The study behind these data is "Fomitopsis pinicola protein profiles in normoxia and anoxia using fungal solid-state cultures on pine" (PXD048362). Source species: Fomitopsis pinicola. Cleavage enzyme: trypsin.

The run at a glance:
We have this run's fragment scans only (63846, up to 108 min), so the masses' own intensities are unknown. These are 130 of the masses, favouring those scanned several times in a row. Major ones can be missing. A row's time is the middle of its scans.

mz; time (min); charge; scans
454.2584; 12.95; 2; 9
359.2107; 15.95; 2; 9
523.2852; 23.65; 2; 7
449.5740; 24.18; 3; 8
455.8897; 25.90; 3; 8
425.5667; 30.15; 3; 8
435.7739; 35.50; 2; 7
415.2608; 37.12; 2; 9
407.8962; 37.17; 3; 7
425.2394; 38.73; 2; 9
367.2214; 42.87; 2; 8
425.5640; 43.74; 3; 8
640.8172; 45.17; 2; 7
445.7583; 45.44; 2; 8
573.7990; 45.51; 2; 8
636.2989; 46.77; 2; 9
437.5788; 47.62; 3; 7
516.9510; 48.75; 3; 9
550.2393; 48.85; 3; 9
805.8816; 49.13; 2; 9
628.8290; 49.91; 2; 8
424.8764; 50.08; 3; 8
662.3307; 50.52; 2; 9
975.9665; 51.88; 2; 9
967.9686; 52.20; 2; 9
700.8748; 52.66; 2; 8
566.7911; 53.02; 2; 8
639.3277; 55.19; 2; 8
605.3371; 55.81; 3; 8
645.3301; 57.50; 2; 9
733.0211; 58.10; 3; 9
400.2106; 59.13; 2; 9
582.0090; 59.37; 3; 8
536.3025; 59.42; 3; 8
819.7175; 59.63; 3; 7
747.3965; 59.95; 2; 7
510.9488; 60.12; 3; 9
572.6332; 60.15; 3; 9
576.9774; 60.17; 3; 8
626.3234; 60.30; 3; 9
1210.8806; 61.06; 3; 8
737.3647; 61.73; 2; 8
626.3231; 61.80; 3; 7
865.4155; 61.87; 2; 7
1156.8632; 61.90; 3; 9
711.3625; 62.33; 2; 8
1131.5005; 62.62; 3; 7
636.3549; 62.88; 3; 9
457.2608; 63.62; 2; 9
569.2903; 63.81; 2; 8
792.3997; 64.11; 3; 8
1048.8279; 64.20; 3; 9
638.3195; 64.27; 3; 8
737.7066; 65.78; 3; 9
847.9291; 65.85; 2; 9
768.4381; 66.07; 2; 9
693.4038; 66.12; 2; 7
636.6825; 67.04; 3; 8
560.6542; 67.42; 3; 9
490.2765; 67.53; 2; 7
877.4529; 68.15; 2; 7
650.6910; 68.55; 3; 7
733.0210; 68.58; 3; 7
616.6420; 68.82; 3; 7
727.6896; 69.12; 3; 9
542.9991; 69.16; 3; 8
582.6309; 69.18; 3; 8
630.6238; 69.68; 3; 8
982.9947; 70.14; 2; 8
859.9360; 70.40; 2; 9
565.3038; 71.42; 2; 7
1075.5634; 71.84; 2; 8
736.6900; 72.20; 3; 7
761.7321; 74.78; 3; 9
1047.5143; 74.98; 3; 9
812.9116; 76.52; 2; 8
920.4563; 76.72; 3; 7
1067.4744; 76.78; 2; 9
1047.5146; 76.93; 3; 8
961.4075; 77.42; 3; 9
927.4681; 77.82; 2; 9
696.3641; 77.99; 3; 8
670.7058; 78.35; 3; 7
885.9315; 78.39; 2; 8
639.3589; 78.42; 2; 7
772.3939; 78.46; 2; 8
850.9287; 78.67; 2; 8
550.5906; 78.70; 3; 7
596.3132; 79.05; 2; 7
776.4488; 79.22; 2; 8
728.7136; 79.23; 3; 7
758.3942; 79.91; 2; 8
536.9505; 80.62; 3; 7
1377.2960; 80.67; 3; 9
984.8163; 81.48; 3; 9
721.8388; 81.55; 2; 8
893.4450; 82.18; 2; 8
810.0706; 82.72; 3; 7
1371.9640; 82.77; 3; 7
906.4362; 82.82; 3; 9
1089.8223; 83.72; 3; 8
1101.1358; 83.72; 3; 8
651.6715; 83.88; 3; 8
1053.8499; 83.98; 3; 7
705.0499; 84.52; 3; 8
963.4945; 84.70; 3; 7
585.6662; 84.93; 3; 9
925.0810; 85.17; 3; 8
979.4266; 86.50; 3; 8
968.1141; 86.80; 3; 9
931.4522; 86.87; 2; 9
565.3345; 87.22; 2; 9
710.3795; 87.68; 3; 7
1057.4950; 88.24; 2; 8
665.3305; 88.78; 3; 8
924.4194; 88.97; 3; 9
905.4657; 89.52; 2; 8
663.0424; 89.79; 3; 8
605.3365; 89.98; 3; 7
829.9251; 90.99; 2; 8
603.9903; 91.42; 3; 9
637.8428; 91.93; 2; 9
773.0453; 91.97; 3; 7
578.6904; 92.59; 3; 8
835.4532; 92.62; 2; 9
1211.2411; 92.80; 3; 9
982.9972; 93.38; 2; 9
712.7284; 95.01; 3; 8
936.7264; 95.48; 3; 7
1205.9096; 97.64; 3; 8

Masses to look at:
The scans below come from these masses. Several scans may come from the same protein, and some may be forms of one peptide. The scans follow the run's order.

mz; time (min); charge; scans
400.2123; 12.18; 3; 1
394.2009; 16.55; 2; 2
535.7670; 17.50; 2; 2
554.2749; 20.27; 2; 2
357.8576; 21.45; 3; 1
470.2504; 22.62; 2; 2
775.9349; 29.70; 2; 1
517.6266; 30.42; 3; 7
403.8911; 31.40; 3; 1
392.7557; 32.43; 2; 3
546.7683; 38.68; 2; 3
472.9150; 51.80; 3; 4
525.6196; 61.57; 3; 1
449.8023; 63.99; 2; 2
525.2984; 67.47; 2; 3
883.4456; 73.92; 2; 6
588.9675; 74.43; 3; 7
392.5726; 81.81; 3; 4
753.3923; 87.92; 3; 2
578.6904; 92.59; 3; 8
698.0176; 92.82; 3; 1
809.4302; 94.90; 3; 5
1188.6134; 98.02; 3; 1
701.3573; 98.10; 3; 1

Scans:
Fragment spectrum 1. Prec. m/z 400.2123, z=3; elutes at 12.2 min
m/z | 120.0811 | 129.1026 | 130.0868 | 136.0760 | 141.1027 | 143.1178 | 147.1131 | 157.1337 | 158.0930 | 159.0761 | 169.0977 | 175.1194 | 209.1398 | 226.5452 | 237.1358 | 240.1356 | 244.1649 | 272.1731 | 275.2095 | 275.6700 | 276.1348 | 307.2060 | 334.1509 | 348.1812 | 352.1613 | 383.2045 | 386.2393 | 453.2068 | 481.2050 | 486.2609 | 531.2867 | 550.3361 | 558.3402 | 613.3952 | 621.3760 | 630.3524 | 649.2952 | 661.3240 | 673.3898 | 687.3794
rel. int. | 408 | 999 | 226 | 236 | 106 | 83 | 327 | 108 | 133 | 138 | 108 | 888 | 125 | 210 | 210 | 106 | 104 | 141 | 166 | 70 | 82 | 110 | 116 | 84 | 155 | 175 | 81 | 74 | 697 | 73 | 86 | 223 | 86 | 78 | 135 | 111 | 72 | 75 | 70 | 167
Proposed sequence: HVDEPAFQKK
Confidence: almost certain, 99%
Source protein: Alpha-1,4 glucan phosphorylase (FOMPIDRAFT_1124792, S8FLU7, Fomitopsis schrenkii)
Marked peaks: y1-H2O = 129.1026; b4 = 481.2050; imm(F) = 120.0811; y1 = 147.1131; y1-NH3 = 130.0868; y4 = 550.3361; b2 = 237.1358; y2 = 275.2095; b3 = 352.1613; y5 = 621.3760; a2 = 209.1398; b3-H2O = 334.1509; internal PA = 169.0977; internal PA-CO = 141.1027; y9++ = 531.2867; internal FQ = 276.1348; y3-NH3 = 386.2393; a4 = 453.2068; b6 = 649.2952; y4++ = 275.6700

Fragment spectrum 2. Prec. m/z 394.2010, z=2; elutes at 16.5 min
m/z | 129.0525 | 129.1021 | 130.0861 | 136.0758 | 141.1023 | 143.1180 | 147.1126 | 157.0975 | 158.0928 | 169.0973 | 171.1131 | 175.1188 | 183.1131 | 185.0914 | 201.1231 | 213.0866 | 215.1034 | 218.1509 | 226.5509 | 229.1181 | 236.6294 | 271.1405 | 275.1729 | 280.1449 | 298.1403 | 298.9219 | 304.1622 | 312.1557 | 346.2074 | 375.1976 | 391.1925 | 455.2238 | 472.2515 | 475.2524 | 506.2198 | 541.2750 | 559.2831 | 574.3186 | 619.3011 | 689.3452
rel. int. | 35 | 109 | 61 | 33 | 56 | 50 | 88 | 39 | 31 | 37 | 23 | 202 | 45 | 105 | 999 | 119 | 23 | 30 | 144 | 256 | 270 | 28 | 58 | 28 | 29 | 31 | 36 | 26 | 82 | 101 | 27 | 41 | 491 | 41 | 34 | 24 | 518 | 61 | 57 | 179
Proposed sequence: DLSPAER
Confidence: highly likely, 85%
Source protein: Alpha-1,4 glucan phosphorylase (FOMPIDRAFT_1124792, S8FLU7, Fomitopsis schrenkii)
Marked peaks: a2 = 201.1231; y5 = 559.2831; y4 = 472.2515; y4++ = 236.6294; b2 = 229.1181; y1 = 175.1188; internal SP = 185.0914; y3 = 375.1976; internal PA-CO = 141.1023; y4-NH3 = 455.2238; internal SP-CO = 157.0975; internal PA = 169.0973; y2 = 304.1622; y1-NH3 = 158.0928; b3-H2O = 298.1403; y5-H2O++ = 271.1405; y5++ = 280.1449; y5-H2O = 541.2750

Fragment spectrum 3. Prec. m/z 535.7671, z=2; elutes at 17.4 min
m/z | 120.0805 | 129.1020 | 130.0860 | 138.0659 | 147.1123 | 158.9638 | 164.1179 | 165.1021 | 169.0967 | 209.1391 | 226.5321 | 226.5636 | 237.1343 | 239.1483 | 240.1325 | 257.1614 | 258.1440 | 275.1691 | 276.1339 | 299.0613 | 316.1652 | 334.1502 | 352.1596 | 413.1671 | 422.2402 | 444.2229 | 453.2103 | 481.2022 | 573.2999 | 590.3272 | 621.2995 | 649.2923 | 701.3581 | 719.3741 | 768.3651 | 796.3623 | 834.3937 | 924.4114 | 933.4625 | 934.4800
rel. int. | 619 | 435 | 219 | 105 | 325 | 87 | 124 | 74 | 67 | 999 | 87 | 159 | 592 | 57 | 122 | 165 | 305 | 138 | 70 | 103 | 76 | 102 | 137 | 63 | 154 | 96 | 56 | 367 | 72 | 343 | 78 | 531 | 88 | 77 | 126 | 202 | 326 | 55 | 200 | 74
Against scan 1, the neutral mass is about 128.10 Da lighter. The peaks in common include scan 1's b2, b3, b4, b6 and y1. Moved by the same mass: that scan's y4 to 422.2402 (y3 here).
Proposed sequence: HVDEPAFQK
Confidence: almost certain, 99%
Source protein: Alpha-1,4 glucan phosphorylase (FOMPIDRAFT_1124792, S8FLU7, Fomitopsis schrenkii)
Marked peaks: a2 = 209.1391; imm(F) = 120.0805; b2 = 237.1343; b6 = 649.2923; y1-H2O = 129.1020; b4 = 481.2022; y5 = 590.3272; y7 = 834.3937; y1 = 147.1123; y2-NH3 = 258.1440; y1-NH3 = 130.0860; b7 = 796.3623; y8 = 933.4625; y2-H2O = 257.1614; y3 = 422.2402; y2 = 275.1691; b3 = 352.1596; a7 = 768.3651; b3-H2O = 334.1502; internal PAFQ = 444.2229; y6-H2O = 701.3581; a6 = 621.2995; y6 = 719.3741; internal PAF = 316.1652; y5-NH3 = 573.2999; internal FQ = 276.1339; internal PA = 169.0967; internal DEPA = 413.1671; a4 = 453.2103; b8 = 924.4114

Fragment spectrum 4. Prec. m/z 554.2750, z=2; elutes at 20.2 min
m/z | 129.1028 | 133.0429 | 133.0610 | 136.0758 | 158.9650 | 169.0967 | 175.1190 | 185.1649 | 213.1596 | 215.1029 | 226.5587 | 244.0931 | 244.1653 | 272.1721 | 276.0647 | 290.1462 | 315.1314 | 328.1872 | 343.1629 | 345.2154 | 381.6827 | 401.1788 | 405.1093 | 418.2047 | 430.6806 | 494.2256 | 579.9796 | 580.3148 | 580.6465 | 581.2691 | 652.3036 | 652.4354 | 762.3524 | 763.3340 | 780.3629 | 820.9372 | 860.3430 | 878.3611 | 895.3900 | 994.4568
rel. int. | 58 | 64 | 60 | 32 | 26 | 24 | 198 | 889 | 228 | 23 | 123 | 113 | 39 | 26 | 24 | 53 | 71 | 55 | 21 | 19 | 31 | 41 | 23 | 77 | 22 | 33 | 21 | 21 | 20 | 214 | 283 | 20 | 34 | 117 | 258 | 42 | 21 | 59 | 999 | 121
Proposed sequence: LVDQAYQDR
Confidence: almost certain, 99%
Source protein: Alpha-1,4 glucan phosphorylase (FOMPIDRAFT_1124792, S8FLU7, Fomitopsis schrenkii)
Marked peaks: y7 = 895.3900; a2 = 185.1649; y5 = 652.3036; y6 = 780.3629; b2 = 213.1596; y4 = 581.2691; y1 = 175.1190; y8 = 994.4568; y6-NH3 = 763.3340; internal DQ = 244.0931; y3 = 418.2047; internal DQA = 315.1314; y7-NH3 = 878.3611; b3 = 328.1872; y2 = 290.1462; y3-NH3 = 401.1788; y6-H2O = 762.3524; imm(Y) = 136.0758; y6-H2O++ = 381.6827; internal VD = 215.1029; internal VDQ = 343.1629

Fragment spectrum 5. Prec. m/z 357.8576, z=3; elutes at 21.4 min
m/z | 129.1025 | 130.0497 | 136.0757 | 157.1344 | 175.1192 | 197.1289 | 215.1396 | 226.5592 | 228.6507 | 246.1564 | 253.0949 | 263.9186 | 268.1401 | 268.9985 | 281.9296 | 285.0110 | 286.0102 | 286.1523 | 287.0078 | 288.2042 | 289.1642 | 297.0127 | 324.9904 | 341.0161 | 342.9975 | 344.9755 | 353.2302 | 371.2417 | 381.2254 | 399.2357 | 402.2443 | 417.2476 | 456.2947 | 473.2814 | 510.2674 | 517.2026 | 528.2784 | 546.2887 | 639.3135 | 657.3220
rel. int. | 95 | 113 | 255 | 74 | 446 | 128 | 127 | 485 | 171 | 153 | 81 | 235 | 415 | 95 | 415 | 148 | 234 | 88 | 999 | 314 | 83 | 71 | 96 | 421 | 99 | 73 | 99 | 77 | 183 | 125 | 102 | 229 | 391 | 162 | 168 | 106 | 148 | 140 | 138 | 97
Proposed sequence: YDHTVPLAR
Confidence: almost certain, 98%
Source protein: histidine--tRNA ligase (FOMPIDRAFT_1127716, S8DXN9, Fomitopsis schrenkii)
Marked peaks: y1 = 175.1192; y4 = 456.2947; imm(Y) = 136.0757; y4++ = 228.6507; y2 = 246.1564; b4 = 517.2026

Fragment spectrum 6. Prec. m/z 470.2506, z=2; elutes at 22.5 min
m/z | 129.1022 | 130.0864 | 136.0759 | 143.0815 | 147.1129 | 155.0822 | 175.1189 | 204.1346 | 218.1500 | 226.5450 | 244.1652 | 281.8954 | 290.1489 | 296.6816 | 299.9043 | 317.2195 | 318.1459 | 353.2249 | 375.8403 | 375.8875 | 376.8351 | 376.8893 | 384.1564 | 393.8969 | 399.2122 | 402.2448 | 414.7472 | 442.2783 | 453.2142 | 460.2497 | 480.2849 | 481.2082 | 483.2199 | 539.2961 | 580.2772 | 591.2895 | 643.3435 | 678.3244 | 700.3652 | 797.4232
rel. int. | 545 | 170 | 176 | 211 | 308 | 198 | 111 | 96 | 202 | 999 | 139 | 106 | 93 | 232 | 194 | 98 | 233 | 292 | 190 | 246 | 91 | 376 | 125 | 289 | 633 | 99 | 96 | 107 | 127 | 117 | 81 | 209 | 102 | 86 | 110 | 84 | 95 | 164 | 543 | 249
Proposed sequence: AAPGYYVAK
Confidence: almost certain, 99%
Source protein: Alpha-1,4 glucan phosphorylase (FOMPIDRAFT_1124792, S8FLU7, Fomitopsis schrenkii)
Marked peaks: y7++ = 399.2122; y1-H2O = 129.1022; y6 = 700.3652; y1 = 147.1129; y7 = 797.4232; internal PGY = 318.1459; b2 = 143.0815; internal PGYY = 481.2082; y2 = 218.1500; imm(Y) = 136.0759; y1-NH3 = 130.0864; internal GYY = 384.1564; internal PGYYV = 580.2772; y3 = 317.2195; y5 = 643.3435; y4 = 480.2849

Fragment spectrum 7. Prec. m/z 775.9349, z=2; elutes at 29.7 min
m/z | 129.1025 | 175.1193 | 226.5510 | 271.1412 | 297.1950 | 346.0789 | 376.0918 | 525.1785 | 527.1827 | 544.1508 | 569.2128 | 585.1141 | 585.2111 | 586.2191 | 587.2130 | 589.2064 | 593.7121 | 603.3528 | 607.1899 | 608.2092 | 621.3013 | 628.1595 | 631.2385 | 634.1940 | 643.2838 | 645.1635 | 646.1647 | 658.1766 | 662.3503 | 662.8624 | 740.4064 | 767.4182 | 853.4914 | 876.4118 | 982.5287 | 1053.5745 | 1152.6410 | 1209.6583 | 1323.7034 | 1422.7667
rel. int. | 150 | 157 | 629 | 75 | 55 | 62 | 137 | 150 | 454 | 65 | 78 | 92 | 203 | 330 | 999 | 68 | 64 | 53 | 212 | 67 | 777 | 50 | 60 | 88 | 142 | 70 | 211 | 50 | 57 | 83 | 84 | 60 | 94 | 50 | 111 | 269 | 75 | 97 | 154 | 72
Proposed sequence: KVNGVAELHSELVR
Confidence: almost certain, 99%
Source protein: Alpha-1,4 glucan phosphorylase (FOMPIDRAFT_1124792, S8FLU7, Fomitopsis schrenkii)
Marked peaks: y9 = 1053.5745; y1 = 175.1193; y12 = 1323.7034; y8 = 982.5287; y11 = 1209.6583; y7 = 853.4914; y6 = 740.4064; y10 = 1152.6410; y13 = 1422.7667; precursor-NH3++ = 767.4182; y12++ = 662.3503; y5 = 603.3528

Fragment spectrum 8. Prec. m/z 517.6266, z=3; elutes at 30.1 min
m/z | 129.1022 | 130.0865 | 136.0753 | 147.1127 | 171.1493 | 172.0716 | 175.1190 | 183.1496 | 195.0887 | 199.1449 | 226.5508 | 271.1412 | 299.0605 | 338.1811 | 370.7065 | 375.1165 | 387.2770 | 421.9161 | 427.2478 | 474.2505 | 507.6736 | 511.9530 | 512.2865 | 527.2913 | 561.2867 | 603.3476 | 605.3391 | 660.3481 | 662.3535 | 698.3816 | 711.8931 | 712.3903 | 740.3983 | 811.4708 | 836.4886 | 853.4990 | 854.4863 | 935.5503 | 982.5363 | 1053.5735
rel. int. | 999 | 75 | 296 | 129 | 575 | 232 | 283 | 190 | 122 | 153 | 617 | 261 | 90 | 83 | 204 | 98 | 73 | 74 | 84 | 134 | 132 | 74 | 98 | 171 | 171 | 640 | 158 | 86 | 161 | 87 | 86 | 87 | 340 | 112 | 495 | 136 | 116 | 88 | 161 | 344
The same neutral mass as scan 7, in a different charge state and at about the same time. Recurring here: scan 7's y1, y5, y6, y7, y8, y9 and y12++.
Proposed sequence: KVNGVAELHSELVR
Confidence: almost certain, 99%
Source protein: Alpha-1,4 glucan phosphorylase (FOMPIDRAFT_1124792, S8FLU7, Fomitopsis schrenkii)
Marked peaks: y5 = 603.3476; y9 = 1053.5735; y6 = 740.3983; y1 = 175.1190; internal VNG = 271.1412; y6++ = 370.7065; y9++ = 527.2913; y12++ = 662.3535; y8 = 982.5363; y11++ = 605.3391; y7 = 853.4990; b8 = 811.4708; precursor-NH3+++ 13C = 512.2865; y13++ 13C = 712.3903; b7 = 698.3816; y13++ = 711.8931; y7++ = 427.2478; internal LHS = 338.1811; precursor-NH3+++ = 511.9530; y3 = 387.2770

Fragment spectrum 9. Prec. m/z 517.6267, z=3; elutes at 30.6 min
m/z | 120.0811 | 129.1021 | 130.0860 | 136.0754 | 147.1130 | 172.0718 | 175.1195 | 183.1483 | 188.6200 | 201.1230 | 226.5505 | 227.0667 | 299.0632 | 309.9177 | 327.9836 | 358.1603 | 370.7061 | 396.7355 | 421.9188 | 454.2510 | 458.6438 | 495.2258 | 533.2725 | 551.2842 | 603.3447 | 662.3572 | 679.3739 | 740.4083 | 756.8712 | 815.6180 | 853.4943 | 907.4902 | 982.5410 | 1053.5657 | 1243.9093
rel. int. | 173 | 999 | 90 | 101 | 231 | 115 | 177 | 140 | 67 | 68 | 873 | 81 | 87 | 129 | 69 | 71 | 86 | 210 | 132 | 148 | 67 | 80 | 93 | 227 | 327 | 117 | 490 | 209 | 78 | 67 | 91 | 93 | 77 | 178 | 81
The same precursor as scan 8. Recurring here: that scan's y1, y5, y6, y6++, y7, y8, y9 and y12++.
Proposed sequence: KVNGVAELHSELVR
Confidence: almost certain, 99%
Source protein: Alpha-1,4 glucan phosphorylase (FOMPIDRAFT_1124792, S8FLU7, Fomitopsis schrenkii)
Marked peaks: y5 = 603.3447; y6 = 740.4083; y9 = 1053.5657; y1 = 175.1195; y12++ = 662.3572; y7 = 853.4943; y6++ = 370.7061; y8 = 982.5410

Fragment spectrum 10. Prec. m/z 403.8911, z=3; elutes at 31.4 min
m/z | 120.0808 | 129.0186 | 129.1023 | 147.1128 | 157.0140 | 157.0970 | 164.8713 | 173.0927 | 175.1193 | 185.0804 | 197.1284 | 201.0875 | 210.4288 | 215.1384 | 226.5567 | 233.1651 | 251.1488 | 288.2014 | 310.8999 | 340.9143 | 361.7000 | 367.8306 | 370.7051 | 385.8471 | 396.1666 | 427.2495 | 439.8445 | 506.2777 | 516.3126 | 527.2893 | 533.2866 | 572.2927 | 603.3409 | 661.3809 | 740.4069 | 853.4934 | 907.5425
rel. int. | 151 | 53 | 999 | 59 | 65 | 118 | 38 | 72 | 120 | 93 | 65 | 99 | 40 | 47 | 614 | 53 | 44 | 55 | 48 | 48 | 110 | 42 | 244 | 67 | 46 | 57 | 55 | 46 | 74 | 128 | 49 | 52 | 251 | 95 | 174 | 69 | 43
Relative to scan 7, the neutral mass is about 341.20 Da lighter. Shared peaks include that scan's y1, y5, y6 and y7.
Proposed sequence: GVAELHSELVR
Confidence: almost certain, 99%
Source protein: Alpha-1,4 glucan phosphorylase (FOMPIDRAFT_1124792, S8FLU7, Fomitopsis schrenkii)
Marked peaks: a2 = 129.1023; y5 = 603.3409; y6++ = 370.7051; y6 = 740.4069; y9++ = 527.2893; y1 = 175.1193; b2 = 157.0970; y6-H2O++ = 361.7000; internal AE = 201.0875; y4 = 516.3126; internal AE-CO = 173.0927; y7 = 853.4934; y7++ = 427.2495; internal LH = 251.1488

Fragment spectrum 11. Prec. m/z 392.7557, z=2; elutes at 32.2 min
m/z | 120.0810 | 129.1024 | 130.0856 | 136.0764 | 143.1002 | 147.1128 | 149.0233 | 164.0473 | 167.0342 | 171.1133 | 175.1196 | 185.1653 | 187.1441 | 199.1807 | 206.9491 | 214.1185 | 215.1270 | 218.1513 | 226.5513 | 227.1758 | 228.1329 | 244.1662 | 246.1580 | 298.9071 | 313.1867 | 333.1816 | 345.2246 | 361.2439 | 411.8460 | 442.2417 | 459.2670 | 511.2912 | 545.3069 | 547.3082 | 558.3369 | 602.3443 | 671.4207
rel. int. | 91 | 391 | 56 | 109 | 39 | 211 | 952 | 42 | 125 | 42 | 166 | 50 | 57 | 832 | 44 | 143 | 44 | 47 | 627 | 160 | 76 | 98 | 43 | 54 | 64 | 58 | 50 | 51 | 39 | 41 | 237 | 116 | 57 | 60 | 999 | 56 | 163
Proposed sequence: LIVNVAR
Confidence: almost certain, 99%
Source protein: Alpha-1,4 glucan phosphorylase (FOMPIDRAFT_1124792, S8FLU7, Fomitopsis schrenkii)
Marked peaks: y5 = 558.3369; a2 = 199.1807; y4 = 459.2670; y1 = 175.1196; y6 = 671.4207; b2 = 227.1758; internal VN = 214.1185; internal VNV = 313.1867; y3 = 345.2246; y2 = 246.1580; internal VA = 171.1133; y4-NH3 = 442.2417

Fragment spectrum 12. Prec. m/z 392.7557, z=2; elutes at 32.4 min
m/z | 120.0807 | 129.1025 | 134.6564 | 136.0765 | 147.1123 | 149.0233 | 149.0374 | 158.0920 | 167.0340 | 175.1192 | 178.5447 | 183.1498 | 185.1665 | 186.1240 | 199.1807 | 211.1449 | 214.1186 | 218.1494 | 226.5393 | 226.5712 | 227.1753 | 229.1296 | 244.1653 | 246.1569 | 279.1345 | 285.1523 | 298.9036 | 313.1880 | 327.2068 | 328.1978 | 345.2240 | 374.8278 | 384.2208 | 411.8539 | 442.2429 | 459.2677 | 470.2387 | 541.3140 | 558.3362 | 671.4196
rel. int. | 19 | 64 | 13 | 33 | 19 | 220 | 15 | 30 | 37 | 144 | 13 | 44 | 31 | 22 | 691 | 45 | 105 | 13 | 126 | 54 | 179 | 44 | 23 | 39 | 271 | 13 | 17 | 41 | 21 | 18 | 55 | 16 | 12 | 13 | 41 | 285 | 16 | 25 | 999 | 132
Same precursor as scan 11 and at about the same time. Shared peaks include that scan's b2, y1, y2, y3, y4, y5 and y6.
Proposed sequence: LIVNVAR
Confidence: almost certain, 99%
Source protein: Alpha-1,4 glucan phosphorylase (FOMPIDRAFT_1124792, S8FLU7, Fomitopsis schrenkii)
Marked peaks: y5 = 558.3362; a2 = 199.1807; y4 = 459.2677; b2 = 227.1753; y1 = 175.1192; y6 = 671.4196; internal VN = 214.1186; y3 = 345.2240; y2-NH3 = 229.1296; internal VNV = 313.1880; y4-NH3 = 442.2429; y2 = 246.1569; y1-NH3 = 158.0920; y5-NH3 = 541.3140; internal VN-CO = 186.1240; y3-NH3 = 328.1978

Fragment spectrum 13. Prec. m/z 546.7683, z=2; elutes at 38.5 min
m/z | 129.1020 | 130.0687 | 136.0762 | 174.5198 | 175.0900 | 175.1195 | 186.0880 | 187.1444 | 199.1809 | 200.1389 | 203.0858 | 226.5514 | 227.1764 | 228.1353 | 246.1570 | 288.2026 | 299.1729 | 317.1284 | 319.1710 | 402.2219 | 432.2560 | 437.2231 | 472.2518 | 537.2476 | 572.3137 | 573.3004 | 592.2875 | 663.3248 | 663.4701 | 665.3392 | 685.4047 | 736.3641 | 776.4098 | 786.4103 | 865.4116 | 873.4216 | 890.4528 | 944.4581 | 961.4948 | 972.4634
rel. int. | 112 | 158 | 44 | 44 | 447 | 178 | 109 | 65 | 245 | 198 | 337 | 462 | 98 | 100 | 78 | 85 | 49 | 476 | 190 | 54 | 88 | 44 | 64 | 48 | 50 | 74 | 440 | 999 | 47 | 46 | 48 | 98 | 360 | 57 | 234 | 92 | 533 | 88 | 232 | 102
Proposed sequence: MANLAC(cam)IGSR
Confidence: almost certain, 99%
Source protein: Alpha-1,4 glucan phosphorylase (FOMPIDRAFT_1124792, S8FLU7, Fomitopsis schrenkii)
Marked peaks: y6 = 663.3248; y8 = 890.4528; b3 = 317.1284; a2 = 175.0900; y5 = 592.2875; y7 = 776.4098; b2 = 203.0858; y9 = 961.4948; internal NL-CO = 200.1389; y3 = 319.1710; y1 = 175.1195; internal AN = 186.0880; internal NL = 228.1353; y8-NH3 = 873.4216; y4 = 432.2560; y9-NH3 = 944.4581; internal ANL = 299.1729
Another precursor seems to contribute: LLEYTPEAR (2+, m/z 546.29): b2 = 227.1764; y2 = 246.1570; y4 = 472.2518; y5 = 573.3004; y6 = 736.3641; y7 = 865.4116

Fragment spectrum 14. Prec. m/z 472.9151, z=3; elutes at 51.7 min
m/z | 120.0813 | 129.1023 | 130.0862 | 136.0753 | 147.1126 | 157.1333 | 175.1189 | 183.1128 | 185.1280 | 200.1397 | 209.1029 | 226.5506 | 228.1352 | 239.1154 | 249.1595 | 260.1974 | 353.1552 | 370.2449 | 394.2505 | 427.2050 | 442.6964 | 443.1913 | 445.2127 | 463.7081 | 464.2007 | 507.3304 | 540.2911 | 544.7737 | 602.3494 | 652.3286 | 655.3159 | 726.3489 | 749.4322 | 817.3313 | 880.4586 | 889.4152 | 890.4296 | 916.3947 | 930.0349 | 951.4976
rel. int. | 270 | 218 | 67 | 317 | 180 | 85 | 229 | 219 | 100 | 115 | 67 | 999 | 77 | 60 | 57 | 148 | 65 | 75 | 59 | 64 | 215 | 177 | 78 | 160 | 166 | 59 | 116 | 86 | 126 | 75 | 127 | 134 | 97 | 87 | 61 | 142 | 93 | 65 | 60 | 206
Proposed sequence: INTHAMFDVQIK
Confidence: almost certain, 99%
Source protein: Alpha-1,4 glucan phosphorylase (FOMPIDRAFT_1124792, S8FLU7, Fomitopsis schrenkii)
Marked peaks: imm(F) = 120.0813; y1-H2O = 129.1023; y8 = 951.4976; y1 = 147.1126; y2 = 260.1974; y5 = 602.3494; a2 = 200.1397; y9++ = 544.7737; b2 = 228.1352; y3-H2O = 370.2449; y11++ = 652.3286; y1-NH3 = 130.0862; internal NTH = 353.1552; y7 = 880.4586
Another precursor seems to contribute: QVALLYADLHDR (3+, m/z 471.92): y1 = 175.1189; y3 = 427.2050; y4 = 540.2911; y5 = 655.3159; y6 = 726.3489; y7 = 889.4152

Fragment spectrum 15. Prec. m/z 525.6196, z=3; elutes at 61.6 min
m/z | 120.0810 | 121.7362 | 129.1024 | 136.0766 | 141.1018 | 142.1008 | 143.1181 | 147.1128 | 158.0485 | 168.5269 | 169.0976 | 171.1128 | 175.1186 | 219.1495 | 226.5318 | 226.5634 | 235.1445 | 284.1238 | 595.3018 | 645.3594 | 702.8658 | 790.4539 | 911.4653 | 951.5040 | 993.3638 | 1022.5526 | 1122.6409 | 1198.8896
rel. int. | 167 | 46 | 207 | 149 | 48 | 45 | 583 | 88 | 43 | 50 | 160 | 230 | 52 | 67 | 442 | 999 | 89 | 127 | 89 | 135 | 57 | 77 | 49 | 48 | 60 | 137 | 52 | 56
Proposed sequence: GLDPAVADKIGEYVK
Confidence: highly likely, 90%
Source protein: histidine--tRNA ligase (FOMPIDRAFT_1127716, S8DXN9, Fomitopsis schrenkii)
Marked peaks: a2 = 143.1181; b2 = 171.1128; y1-H2O = 129.1024; imm(Y) = 136.0766; y9 = 1022.5526; y12++ = 645.3594; internal DPA = 284.1238; y1 = 147.1128; y13++ = 702.8658

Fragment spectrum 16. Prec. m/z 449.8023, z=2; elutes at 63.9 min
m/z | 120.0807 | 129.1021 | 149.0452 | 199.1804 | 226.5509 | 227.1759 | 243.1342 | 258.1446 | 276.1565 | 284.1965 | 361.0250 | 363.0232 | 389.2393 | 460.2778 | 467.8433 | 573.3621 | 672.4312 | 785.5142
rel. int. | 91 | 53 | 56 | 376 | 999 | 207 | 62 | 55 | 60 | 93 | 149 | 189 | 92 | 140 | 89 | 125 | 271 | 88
Proposed sequence: LLVLALEK
Confidence: almost certain, 99%
Source protein: PROCN-domain-containing protein (DAEQUDRAFT_769279, A0A165LWR8, Daedalea quercina)
Marked peaks: a2 = 199.1804; y6 = 672.4312; b2 = 227.1759; y4 = 460.2778; y5 = 573.3621; internal VLA = 284.1965; y3 = 389.2393; y7 = 785.5142; internal LE = 243.1342; y2 = 276.1565; y2-H2O = 258.1446; y1-H2O = 129.1021

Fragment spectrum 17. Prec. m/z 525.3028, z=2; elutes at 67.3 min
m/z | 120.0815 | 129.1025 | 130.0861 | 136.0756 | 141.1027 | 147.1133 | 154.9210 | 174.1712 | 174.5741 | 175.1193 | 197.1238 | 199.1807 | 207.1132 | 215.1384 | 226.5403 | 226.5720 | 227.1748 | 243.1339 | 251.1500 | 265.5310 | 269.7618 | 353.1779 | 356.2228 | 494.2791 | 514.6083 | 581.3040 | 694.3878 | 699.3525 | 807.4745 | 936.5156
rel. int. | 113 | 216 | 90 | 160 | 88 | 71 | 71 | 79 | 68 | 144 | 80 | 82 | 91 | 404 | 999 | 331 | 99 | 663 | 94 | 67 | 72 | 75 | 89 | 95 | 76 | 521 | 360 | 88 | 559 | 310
Proposed sequence: IELLSATFR
Confidence: almost certain, 99%
Source protein: J domain-containing protein (FOMPIDRAFT_1163660, S8E3M0, Fomitopsis schrenkii)
Marked peaks: b2 = 243.1339; y7 = 807.4745; y5 = 581.3040; a2 = 215.1384; y6 = 694.3878; y8 = 936.5156; y1 = 175.1193; imm(F) = 120.0815; internal LL = 227.1748; y4 = 494.2791; b3 = 356.2228; internal LL-CO = 199.1807

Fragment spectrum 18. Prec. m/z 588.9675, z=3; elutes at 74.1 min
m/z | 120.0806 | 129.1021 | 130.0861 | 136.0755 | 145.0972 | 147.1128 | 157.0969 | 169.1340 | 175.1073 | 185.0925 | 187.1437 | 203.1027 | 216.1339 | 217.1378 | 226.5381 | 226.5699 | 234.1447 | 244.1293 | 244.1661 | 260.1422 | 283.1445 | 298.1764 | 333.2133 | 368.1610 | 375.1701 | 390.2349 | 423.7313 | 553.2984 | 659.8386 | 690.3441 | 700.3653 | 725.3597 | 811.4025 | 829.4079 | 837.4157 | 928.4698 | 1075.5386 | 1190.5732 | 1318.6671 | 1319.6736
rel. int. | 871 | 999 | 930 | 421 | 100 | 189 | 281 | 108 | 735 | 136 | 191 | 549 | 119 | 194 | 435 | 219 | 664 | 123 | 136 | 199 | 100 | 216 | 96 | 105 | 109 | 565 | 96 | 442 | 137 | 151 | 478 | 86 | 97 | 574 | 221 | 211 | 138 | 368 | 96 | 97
Proposed sequence: TTIMKDFVEFYGVSK
Confidence: almost certain, 99%
Source protein: Alpha-1,4 glucan phosphorylase (FOMPIDRAFT_1124792, S8FLU7, Fomitopsis schrenkii)
Marked peaks: y1-H2O = 129.1021; y1-NH3 = 130.0861; imm(F) = 120.0806; a2 = 175.1073; y2 = 234.1447; y7 = 829.4079; y4 = 390.2349; b2 = 203.1027; y6 = 700.3653; y5 = 553.2984; imm(Y) = 136.0755; y10 = 1190.5732; internal GV = 157.0969; b7 = 837.4157; b3-H2O = 298.1764; y8 = 928.4698; internal MK = 260.1422; y1 = 147.1128; b6 = 690.3441; y9 = 1075.5386; y11++ = 659.8386; b2-H2O = 185.0925; internal KD = 244.1293; y2-H2O = 216.1339; internal MKD = 375.1701; internal FYG = 368.1610; y11 13C = 1319.6736; y7-H2O = 811.4025; y3 = 333.2133; y11 = 1318.6671; y12++ = 725.3597

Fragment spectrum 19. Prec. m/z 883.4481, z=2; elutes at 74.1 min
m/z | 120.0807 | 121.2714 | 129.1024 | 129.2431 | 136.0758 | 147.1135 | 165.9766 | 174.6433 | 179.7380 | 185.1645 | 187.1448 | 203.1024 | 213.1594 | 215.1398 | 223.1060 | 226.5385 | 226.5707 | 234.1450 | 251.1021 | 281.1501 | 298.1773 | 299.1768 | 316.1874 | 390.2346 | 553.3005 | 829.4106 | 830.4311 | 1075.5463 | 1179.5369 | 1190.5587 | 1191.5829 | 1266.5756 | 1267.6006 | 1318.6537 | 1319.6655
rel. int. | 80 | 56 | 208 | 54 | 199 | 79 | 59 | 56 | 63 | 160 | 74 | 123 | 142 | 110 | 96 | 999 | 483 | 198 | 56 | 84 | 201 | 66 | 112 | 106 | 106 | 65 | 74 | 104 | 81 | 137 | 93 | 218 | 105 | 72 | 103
Proposed sequence: TTIMKDFVEFYGVSK via the M+1 peak
Confidence: almost certain, 99%
Source protein: Alpha-1,4 glucan phosphorylase (FOMPIDRAFT_1124792, S8FLU7, Fomitopsis schrenkii)
Marked peaks: y1-H2O = 129.1024; b3-H2O = 298.1773; imm(Y) = 136.0758; y2 = 234.1450; b2 = 203.1024; b3 = 316.1874; y5 = 553.3005; y4 = 390.2346; y9 = 1075.5463; y11 13C = 1319.6655; imm(F) = 120.0807; y1 = 147.1135; y11 = 1318.6537; y7 = 829.4106

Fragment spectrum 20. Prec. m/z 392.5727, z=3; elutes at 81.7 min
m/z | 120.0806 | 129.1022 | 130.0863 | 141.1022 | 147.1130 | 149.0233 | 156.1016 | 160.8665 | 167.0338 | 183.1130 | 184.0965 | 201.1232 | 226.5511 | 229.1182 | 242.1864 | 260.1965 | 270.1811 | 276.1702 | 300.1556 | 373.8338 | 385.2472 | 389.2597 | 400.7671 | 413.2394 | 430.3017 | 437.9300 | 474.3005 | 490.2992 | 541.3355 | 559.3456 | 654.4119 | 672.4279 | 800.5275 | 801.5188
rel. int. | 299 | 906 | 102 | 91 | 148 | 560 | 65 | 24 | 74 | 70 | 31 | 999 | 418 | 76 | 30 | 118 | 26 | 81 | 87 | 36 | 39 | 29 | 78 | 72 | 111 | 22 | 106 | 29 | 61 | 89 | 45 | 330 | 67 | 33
Proposed sequence: DLFKLEGLLK
Confidence: almost certain, 99%
Source protein: Alpha-1,4 glucan phosphorylase (FOMPIDRAFT_1124792, S8FLU7, Fomitopsis schrenkii)
Marked peaks: a2 = 201.1232; y1-H2O = 129.1022; y6 = 672.4279; imm(F) = 120.0806; y1 = 147.1130; y2 = 260.1965; y4 = 430.3017; y8++ = 474.3005; y1-NH3 = 130.0863; y5 = 559.3456; internal LEG = 300.1556; internal FK = 276.1702; y7++ = 400.7671; b2 = 229.1182; internal LEGL = 413.2394; y7 = 800.5275; y5-H2O = 541.3355; y6-H2O = 654.4119; y2-H2O = 242.1864

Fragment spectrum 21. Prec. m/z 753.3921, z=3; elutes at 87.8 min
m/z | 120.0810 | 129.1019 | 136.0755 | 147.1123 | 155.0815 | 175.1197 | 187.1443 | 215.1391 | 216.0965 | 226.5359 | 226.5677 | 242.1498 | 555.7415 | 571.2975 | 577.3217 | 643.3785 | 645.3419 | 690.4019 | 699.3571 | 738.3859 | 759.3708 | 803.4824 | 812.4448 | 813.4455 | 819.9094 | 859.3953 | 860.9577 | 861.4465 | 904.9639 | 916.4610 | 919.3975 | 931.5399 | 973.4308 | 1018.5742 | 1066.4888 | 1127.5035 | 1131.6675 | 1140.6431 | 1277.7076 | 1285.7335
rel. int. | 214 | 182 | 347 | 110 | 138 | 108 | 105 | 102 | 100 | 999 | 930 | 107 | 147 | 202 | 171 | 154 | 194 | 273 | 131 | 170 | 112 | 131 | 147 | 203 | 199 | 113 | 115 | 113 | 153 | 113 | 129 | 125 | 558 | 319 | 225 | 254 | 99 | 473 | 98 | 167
Proposed sequence: RWLDQC(cam)NPGLSQLISETLK
Confidence: almost certain, 99%
Source protein: Alpha-1,4 glucan phosphorylase (FOMPIDRAFT_1124792, S8FLU7, Fomitopsis schrenkii)
Marked peaks: b7 = 973.4308; y9 = 1018.5742; y6 = 690.4019; b9 = 1127.5035; b4 = 571.2975; y1-H2O = 129.1019; y5 = 577.3217; y12 = 1285.7335; y12++ = 643.3785; b9-NH3++ = 555.7415; y7 = 803.4824; b5 = 699.3571; y8 = 931.5399; b6 = 859.3953; y1 = 147.1123; y10 = 1131.6675

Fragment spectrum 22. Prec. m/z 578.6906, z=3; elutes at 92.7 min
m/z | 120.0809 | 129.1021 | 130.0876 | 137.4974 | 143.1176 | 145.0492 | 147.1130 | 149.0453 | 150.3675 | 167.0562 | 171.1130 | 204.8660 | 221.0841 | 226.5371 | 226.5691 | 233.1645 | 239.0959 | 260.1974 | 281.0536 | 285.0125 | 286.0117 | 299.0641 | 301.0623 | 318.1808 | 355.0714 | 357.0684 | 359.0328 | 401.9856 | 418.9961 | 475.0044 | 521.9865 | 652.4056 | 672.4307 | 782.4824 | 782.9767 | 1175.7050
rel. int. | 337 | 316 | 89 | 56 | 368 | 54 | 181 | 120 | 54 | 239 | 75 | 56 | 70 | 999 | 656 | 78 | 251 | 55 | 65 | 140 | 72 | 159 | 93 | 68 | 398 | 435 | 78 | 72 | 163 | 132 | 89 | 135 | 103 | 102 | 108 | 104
Against scan 20, the neutral mass is about 558.35 Da heavier. The peaks in common include scan 20's y1, y2 and y6.
Proposed sequence: AVFLKDLFKLEGLLK
Confidence: almost certain, 99%
Source protein: Alpha-1,4 glucan phosphorylase (FOMPIDRAFT_1124792, S8FLU7, Fomitopsis schrenkii)
Marked peaks: a2 = 143.1176; imm(F) = 120.0809; y1-H2O = 129.1021; y1 = 147.1130; y11++ = 652.4056; y6 = 672.4307; y13++ = 782.4824; y13+++ = 521.9865; y1-NH3 = 130.0876; b2 = 171.1130; b3 = 318.1808; y2 = 260.1974

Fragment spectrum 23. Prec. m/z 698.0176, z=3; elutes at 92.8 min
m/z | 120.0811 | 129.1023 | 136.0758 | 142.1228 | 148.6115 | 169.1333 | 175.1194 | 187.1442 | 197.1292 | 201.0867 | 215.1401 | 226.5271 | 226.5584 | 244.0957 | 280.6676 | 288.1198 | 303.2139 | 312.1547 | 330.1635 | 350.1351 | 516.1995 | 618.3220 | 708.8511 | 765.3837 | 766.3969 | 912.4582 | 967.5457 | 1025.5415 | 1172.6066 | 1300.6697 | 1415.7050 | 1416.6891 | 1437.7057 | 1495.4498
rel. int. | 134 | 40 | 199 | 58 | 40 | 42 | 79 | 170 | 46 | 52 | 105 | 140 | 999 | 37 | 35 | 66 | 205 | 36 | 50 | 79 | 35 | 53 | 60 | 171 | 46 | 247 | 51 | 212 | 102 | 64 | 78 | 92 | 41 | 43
Proposed sequence: ITDAYLDQFLFFEADKR
Confidence: almost certain, 99%
Source protein: PROCN-domain-containing protein (DAEQUDRAFT_769279, A0A165LWR8, Daedalea quercina)
Marked peaks: y7 = 912.4582; y8 = 1025.5415; y2 = 303.2139; imm(Y) = 136.0758; y6 = 765.3837; a2 = 187.1442; imm(F) = 120.0811; b2 = 215.1401; y9 = 1172.6066; y1 = 175.1194; internal DAY = 350.1351; y11 = 1415.7050; internal TDA = 288.1198; y10 = 1300.6697; y5 = 618.3220; internal EA = 201.0867; b3 = 330.1635; b2-H2O = 197.1292; b3-H2O = 312.1547

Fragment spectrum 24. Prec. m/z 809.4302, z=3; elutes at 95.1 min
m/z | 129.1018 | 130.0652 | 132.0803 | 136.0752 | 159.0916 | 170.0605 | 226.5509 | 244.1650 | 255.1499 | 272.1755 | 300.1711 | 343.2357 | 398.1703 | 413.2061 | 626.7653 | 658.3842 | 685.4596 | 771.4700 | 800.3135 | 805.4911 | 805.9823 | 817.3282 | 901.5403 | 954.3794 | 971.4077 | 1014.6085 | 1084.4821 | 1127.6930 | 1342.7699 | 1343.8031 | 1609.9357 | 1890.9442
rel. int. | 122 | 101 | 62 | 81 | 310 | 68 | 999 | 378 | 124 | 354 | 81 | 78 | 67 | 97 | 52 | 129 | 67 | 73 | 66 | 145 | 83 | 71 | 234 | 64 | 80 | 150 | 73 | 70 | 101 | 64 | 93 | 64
Proposed sequence: WLDQC(cam)NPGLSQLISETLKVPK
Confidence: almost certain, 99%
Source protein: Alpha-1,4 glucan phosphorylase (FOMPIDRAFT_1124792, S8FLU7, Fomitopsis schrenkii)
Marked peaks: y2 = 244.1650; a2 = 272.1755; imm(W) = 159.0916; y8 = 901.5403; y9 = 1014.6085; y15++ = 805.4911; y1-H2O = 129.1018; y12 = 1342.7699; y15 = 1609.9357; b2 = 300.1711; b8 = 971.4077; y3 = 343.2357; b9 = 1084.4821; b6 = 817.3282; y10 = 1127.6930; y6 = 685.4596; b6-NH3 = 800.3135; b8-NH3 = 954.3794

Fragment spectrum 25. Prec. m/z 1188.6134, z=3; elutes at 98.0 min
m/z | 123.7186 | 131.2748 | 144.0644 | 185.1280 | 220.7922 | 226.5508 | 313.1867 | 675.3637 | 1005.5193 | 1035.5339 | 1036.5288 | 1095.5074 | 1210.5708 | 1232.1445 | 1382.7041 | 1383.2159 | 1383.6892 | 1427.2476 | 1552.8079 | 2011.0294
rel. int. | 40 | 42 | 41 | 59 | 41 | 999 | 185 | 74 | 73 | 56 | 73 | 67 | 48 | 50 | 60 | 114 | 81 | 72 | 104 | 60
Proposed sequence: LAQFPGVSPDEAASLAPAGGDAKDPVSNLIDTLQAK
Confidence: about even, 60%
Source protein: J domain-containing protein (FOMPIDRAFT_1163660, S8E3M0, Fomitopsis schrenkii), if the peptide is right
Marked peaks: b3 = 313.1867; y28++ 13C = 1383.2159; y32++ = 1552.8079; y6 = 675.3637; y20++ = 1005.5193; y28++ = 1382.7041; b2 = 185.1280

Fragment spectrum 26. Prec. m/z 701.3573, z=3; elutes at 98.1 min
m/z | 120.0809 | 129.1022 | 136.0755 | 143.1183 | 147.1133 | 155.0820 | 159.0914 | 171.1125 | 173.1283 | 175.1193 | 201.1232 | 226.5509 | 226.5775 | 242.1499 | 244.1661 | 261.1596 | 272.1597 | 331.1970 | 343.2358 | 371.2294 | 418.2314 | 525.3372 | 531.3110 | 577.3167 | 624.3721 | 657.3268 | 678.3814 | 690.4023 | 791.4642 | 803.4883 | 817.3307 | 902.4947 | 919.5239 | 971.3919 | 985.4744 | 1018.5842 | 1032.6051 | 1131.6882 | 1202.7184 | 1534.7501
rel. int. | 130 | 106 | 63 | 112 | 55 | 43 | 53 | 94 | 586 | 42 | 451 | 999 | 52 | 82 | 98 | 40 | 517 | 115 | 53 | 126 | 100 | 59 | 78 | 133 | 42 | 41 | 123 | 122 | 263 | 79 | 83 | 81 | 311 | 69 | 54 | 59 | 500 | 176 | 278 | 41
Compared with scan 21, this peptide measures about 156.10 Da lighter. Recurring here: scan 21's y1, y5, y6, y7 and y9. Moved by the same mass: that scan's b7 to 817.3307 (b6 here), b9 to 971.3919 (b8 here).
Proposed sequence: WLDQC(cam)NPGLSQLISETLK
Confidence: highly likely, 90%
Source protein: Alpha-1,4 glucan phosphorylase (FOMPIDRAFT_1124792, S8FLU7, Fomitopsis schrenkii)
Marked peaks: y5 = 577.3167; y6 = 690.4023; y1-H2O = 129.1022; b6 = 817.3307; y7 = 803.4883; b8 = 971.3919; y9 = 1018.5842; y1 = 147.1133; imm(W) = 159.0914; y3-H2O = 343.2358
Another precursor seems to contribute: SIAVLQLFLSSPK (2+, m/z 701.92): b2 = 201.1232; y2 = 244.1661; b3 = 272.1597; y3 = 331.1970; b4 = 371.2294; y4 = 418.2314; y5 = 531.3110; y6 = 678.3814; y7 = 791.4642; y8 = 919.5239; y9 = 1032.6051; y11 = 1202.7184

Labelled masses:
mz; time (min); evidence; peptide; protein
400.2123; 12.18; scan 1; HVDEPAFQKK; Alpha-1,4 glucan phosphorylase (S8FLU7)
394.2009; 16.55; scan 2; DLSPAER; Alpha-1,4 glucan phosphorylase (S8FLU7)
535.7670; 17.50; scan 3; HVDEPAFQK; Alpha-1,4 glucan phosphorylase (S8FLU7)
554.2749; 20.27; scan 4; LVDQAYQDR; Alpha-1,4 glucan phosphorylase (S8FLU7)
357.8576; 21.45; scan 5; YDHTVPLAR; histidine--tRNA ligase (S8DXN9)
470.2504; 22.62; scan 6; AAPGYYVAK; Alpha-1,4 glucan phosphorylase (S8FLU7)
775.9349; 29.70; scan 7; KVNGVAELHSELVR; Alpha-1,4 glucan phosphorylase (S8FLU7)
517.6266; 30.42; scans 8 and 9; KVNGVAELHSELVR; Alpha-1,4 glucan phosphorylase (S8FLU7)
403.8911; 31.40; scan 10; GVAELHSELVR; Alpha-1,4 glucan phosphorylase (S8FLU7)
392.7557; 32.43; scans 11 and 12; LIVNVAR; Alpha-1,4 glucan phosphorylase (S8FLU7)
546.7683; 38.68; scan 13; MANLAC(cam)IGSR; Alpha-1,4 glucan phosphorylase (S8FLU7)
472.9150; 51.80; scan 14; INTHAMFDVQIK; Alpha-1,4 glucan phosphorylase (S8FLU7)
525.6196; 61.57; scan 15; GLDPAVADKIGEYVK; histidine--tRNA ligase (S8DXN9)
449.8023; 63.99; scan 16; LLVLALEK; PROCN-domain-containing protein (A0A165LWR8)
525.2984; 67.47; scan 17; IELLSATFR; J domain-containing protein (S8E3M0)
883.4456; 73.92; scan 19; TTIMKDFVEFYGVSK via the M+1 peak; Alpha-1,4 glucan phosphorylase (S8FLU7)
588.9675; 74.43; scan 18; TTIMKDFVEFYGVSK; Alpha-1,4 glucan phosphorylase (S8FLU7)
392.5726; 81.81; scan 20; DLFKLEGLLK; Alpha-1,4 glucan phosphorylase (S8FLU7)
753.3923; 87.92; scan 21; RWLDQC(cam)NPGLSQLISETLK; Alpha-1,4 glucan phosphorylase (S8FLU7)
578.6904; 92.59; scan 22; AVFLKDLFKLEGLLK; Alpha-1,4 glucan phosphorylase (S8FLU7)
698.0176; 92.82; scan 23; ITDAYLDQFLFFEADKR; PROCN-domain-containing protein (A0A165LWR8)
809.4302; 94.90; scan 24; WLDQC(cam)NPGLSQLISETLKVPK; Alpha-1,4 glucan phosphorylase (S8FLU7)
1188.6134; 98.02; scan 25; LAQFPGVSPDEAASLAPAGGDAKDPVSNLIDTLQAK (uncertain); J domain-containing protein (S8E3M0), if the peptide is right
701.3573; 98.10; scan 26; WLDQC(cam)NPGLSQLISETLK; Alpha-1,4 glucan phosphorylase (S8FLU7)

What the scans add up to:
- Scans 1, 2, 3, 4, 6, 7, 8, 9, 10, 11, 12, 13, 14, 18, 19, 20, 21, 22, 24 and 26: 16 peptides of Alpha-1,4 glucan phosphorylase (FOMPIDRAFT_1124792, S8FLU7, Fomitopsis schrenkii). These scans cover residues 472-510, 522-568, 592-603, 627-633, 647-655, 660-666 and 823-831 of its 870 residues.
- Scans 5 and 15: 2 peptides of histidine--tRNA ligase (FOMPIDRAFT_1127716, S8DXN9, Fomitopsis schrenkii). These scans cover residues 142-150 and 273-287 of its 587 residues.
- Scans 16 and 23: 2 peptides of PROCN-domain-containing protein (DAEQUDRAFT_769279, A0A165LWR8, Daedalea quercina). These scans cover residues 870-877 and 949-965 of its 2370 residues.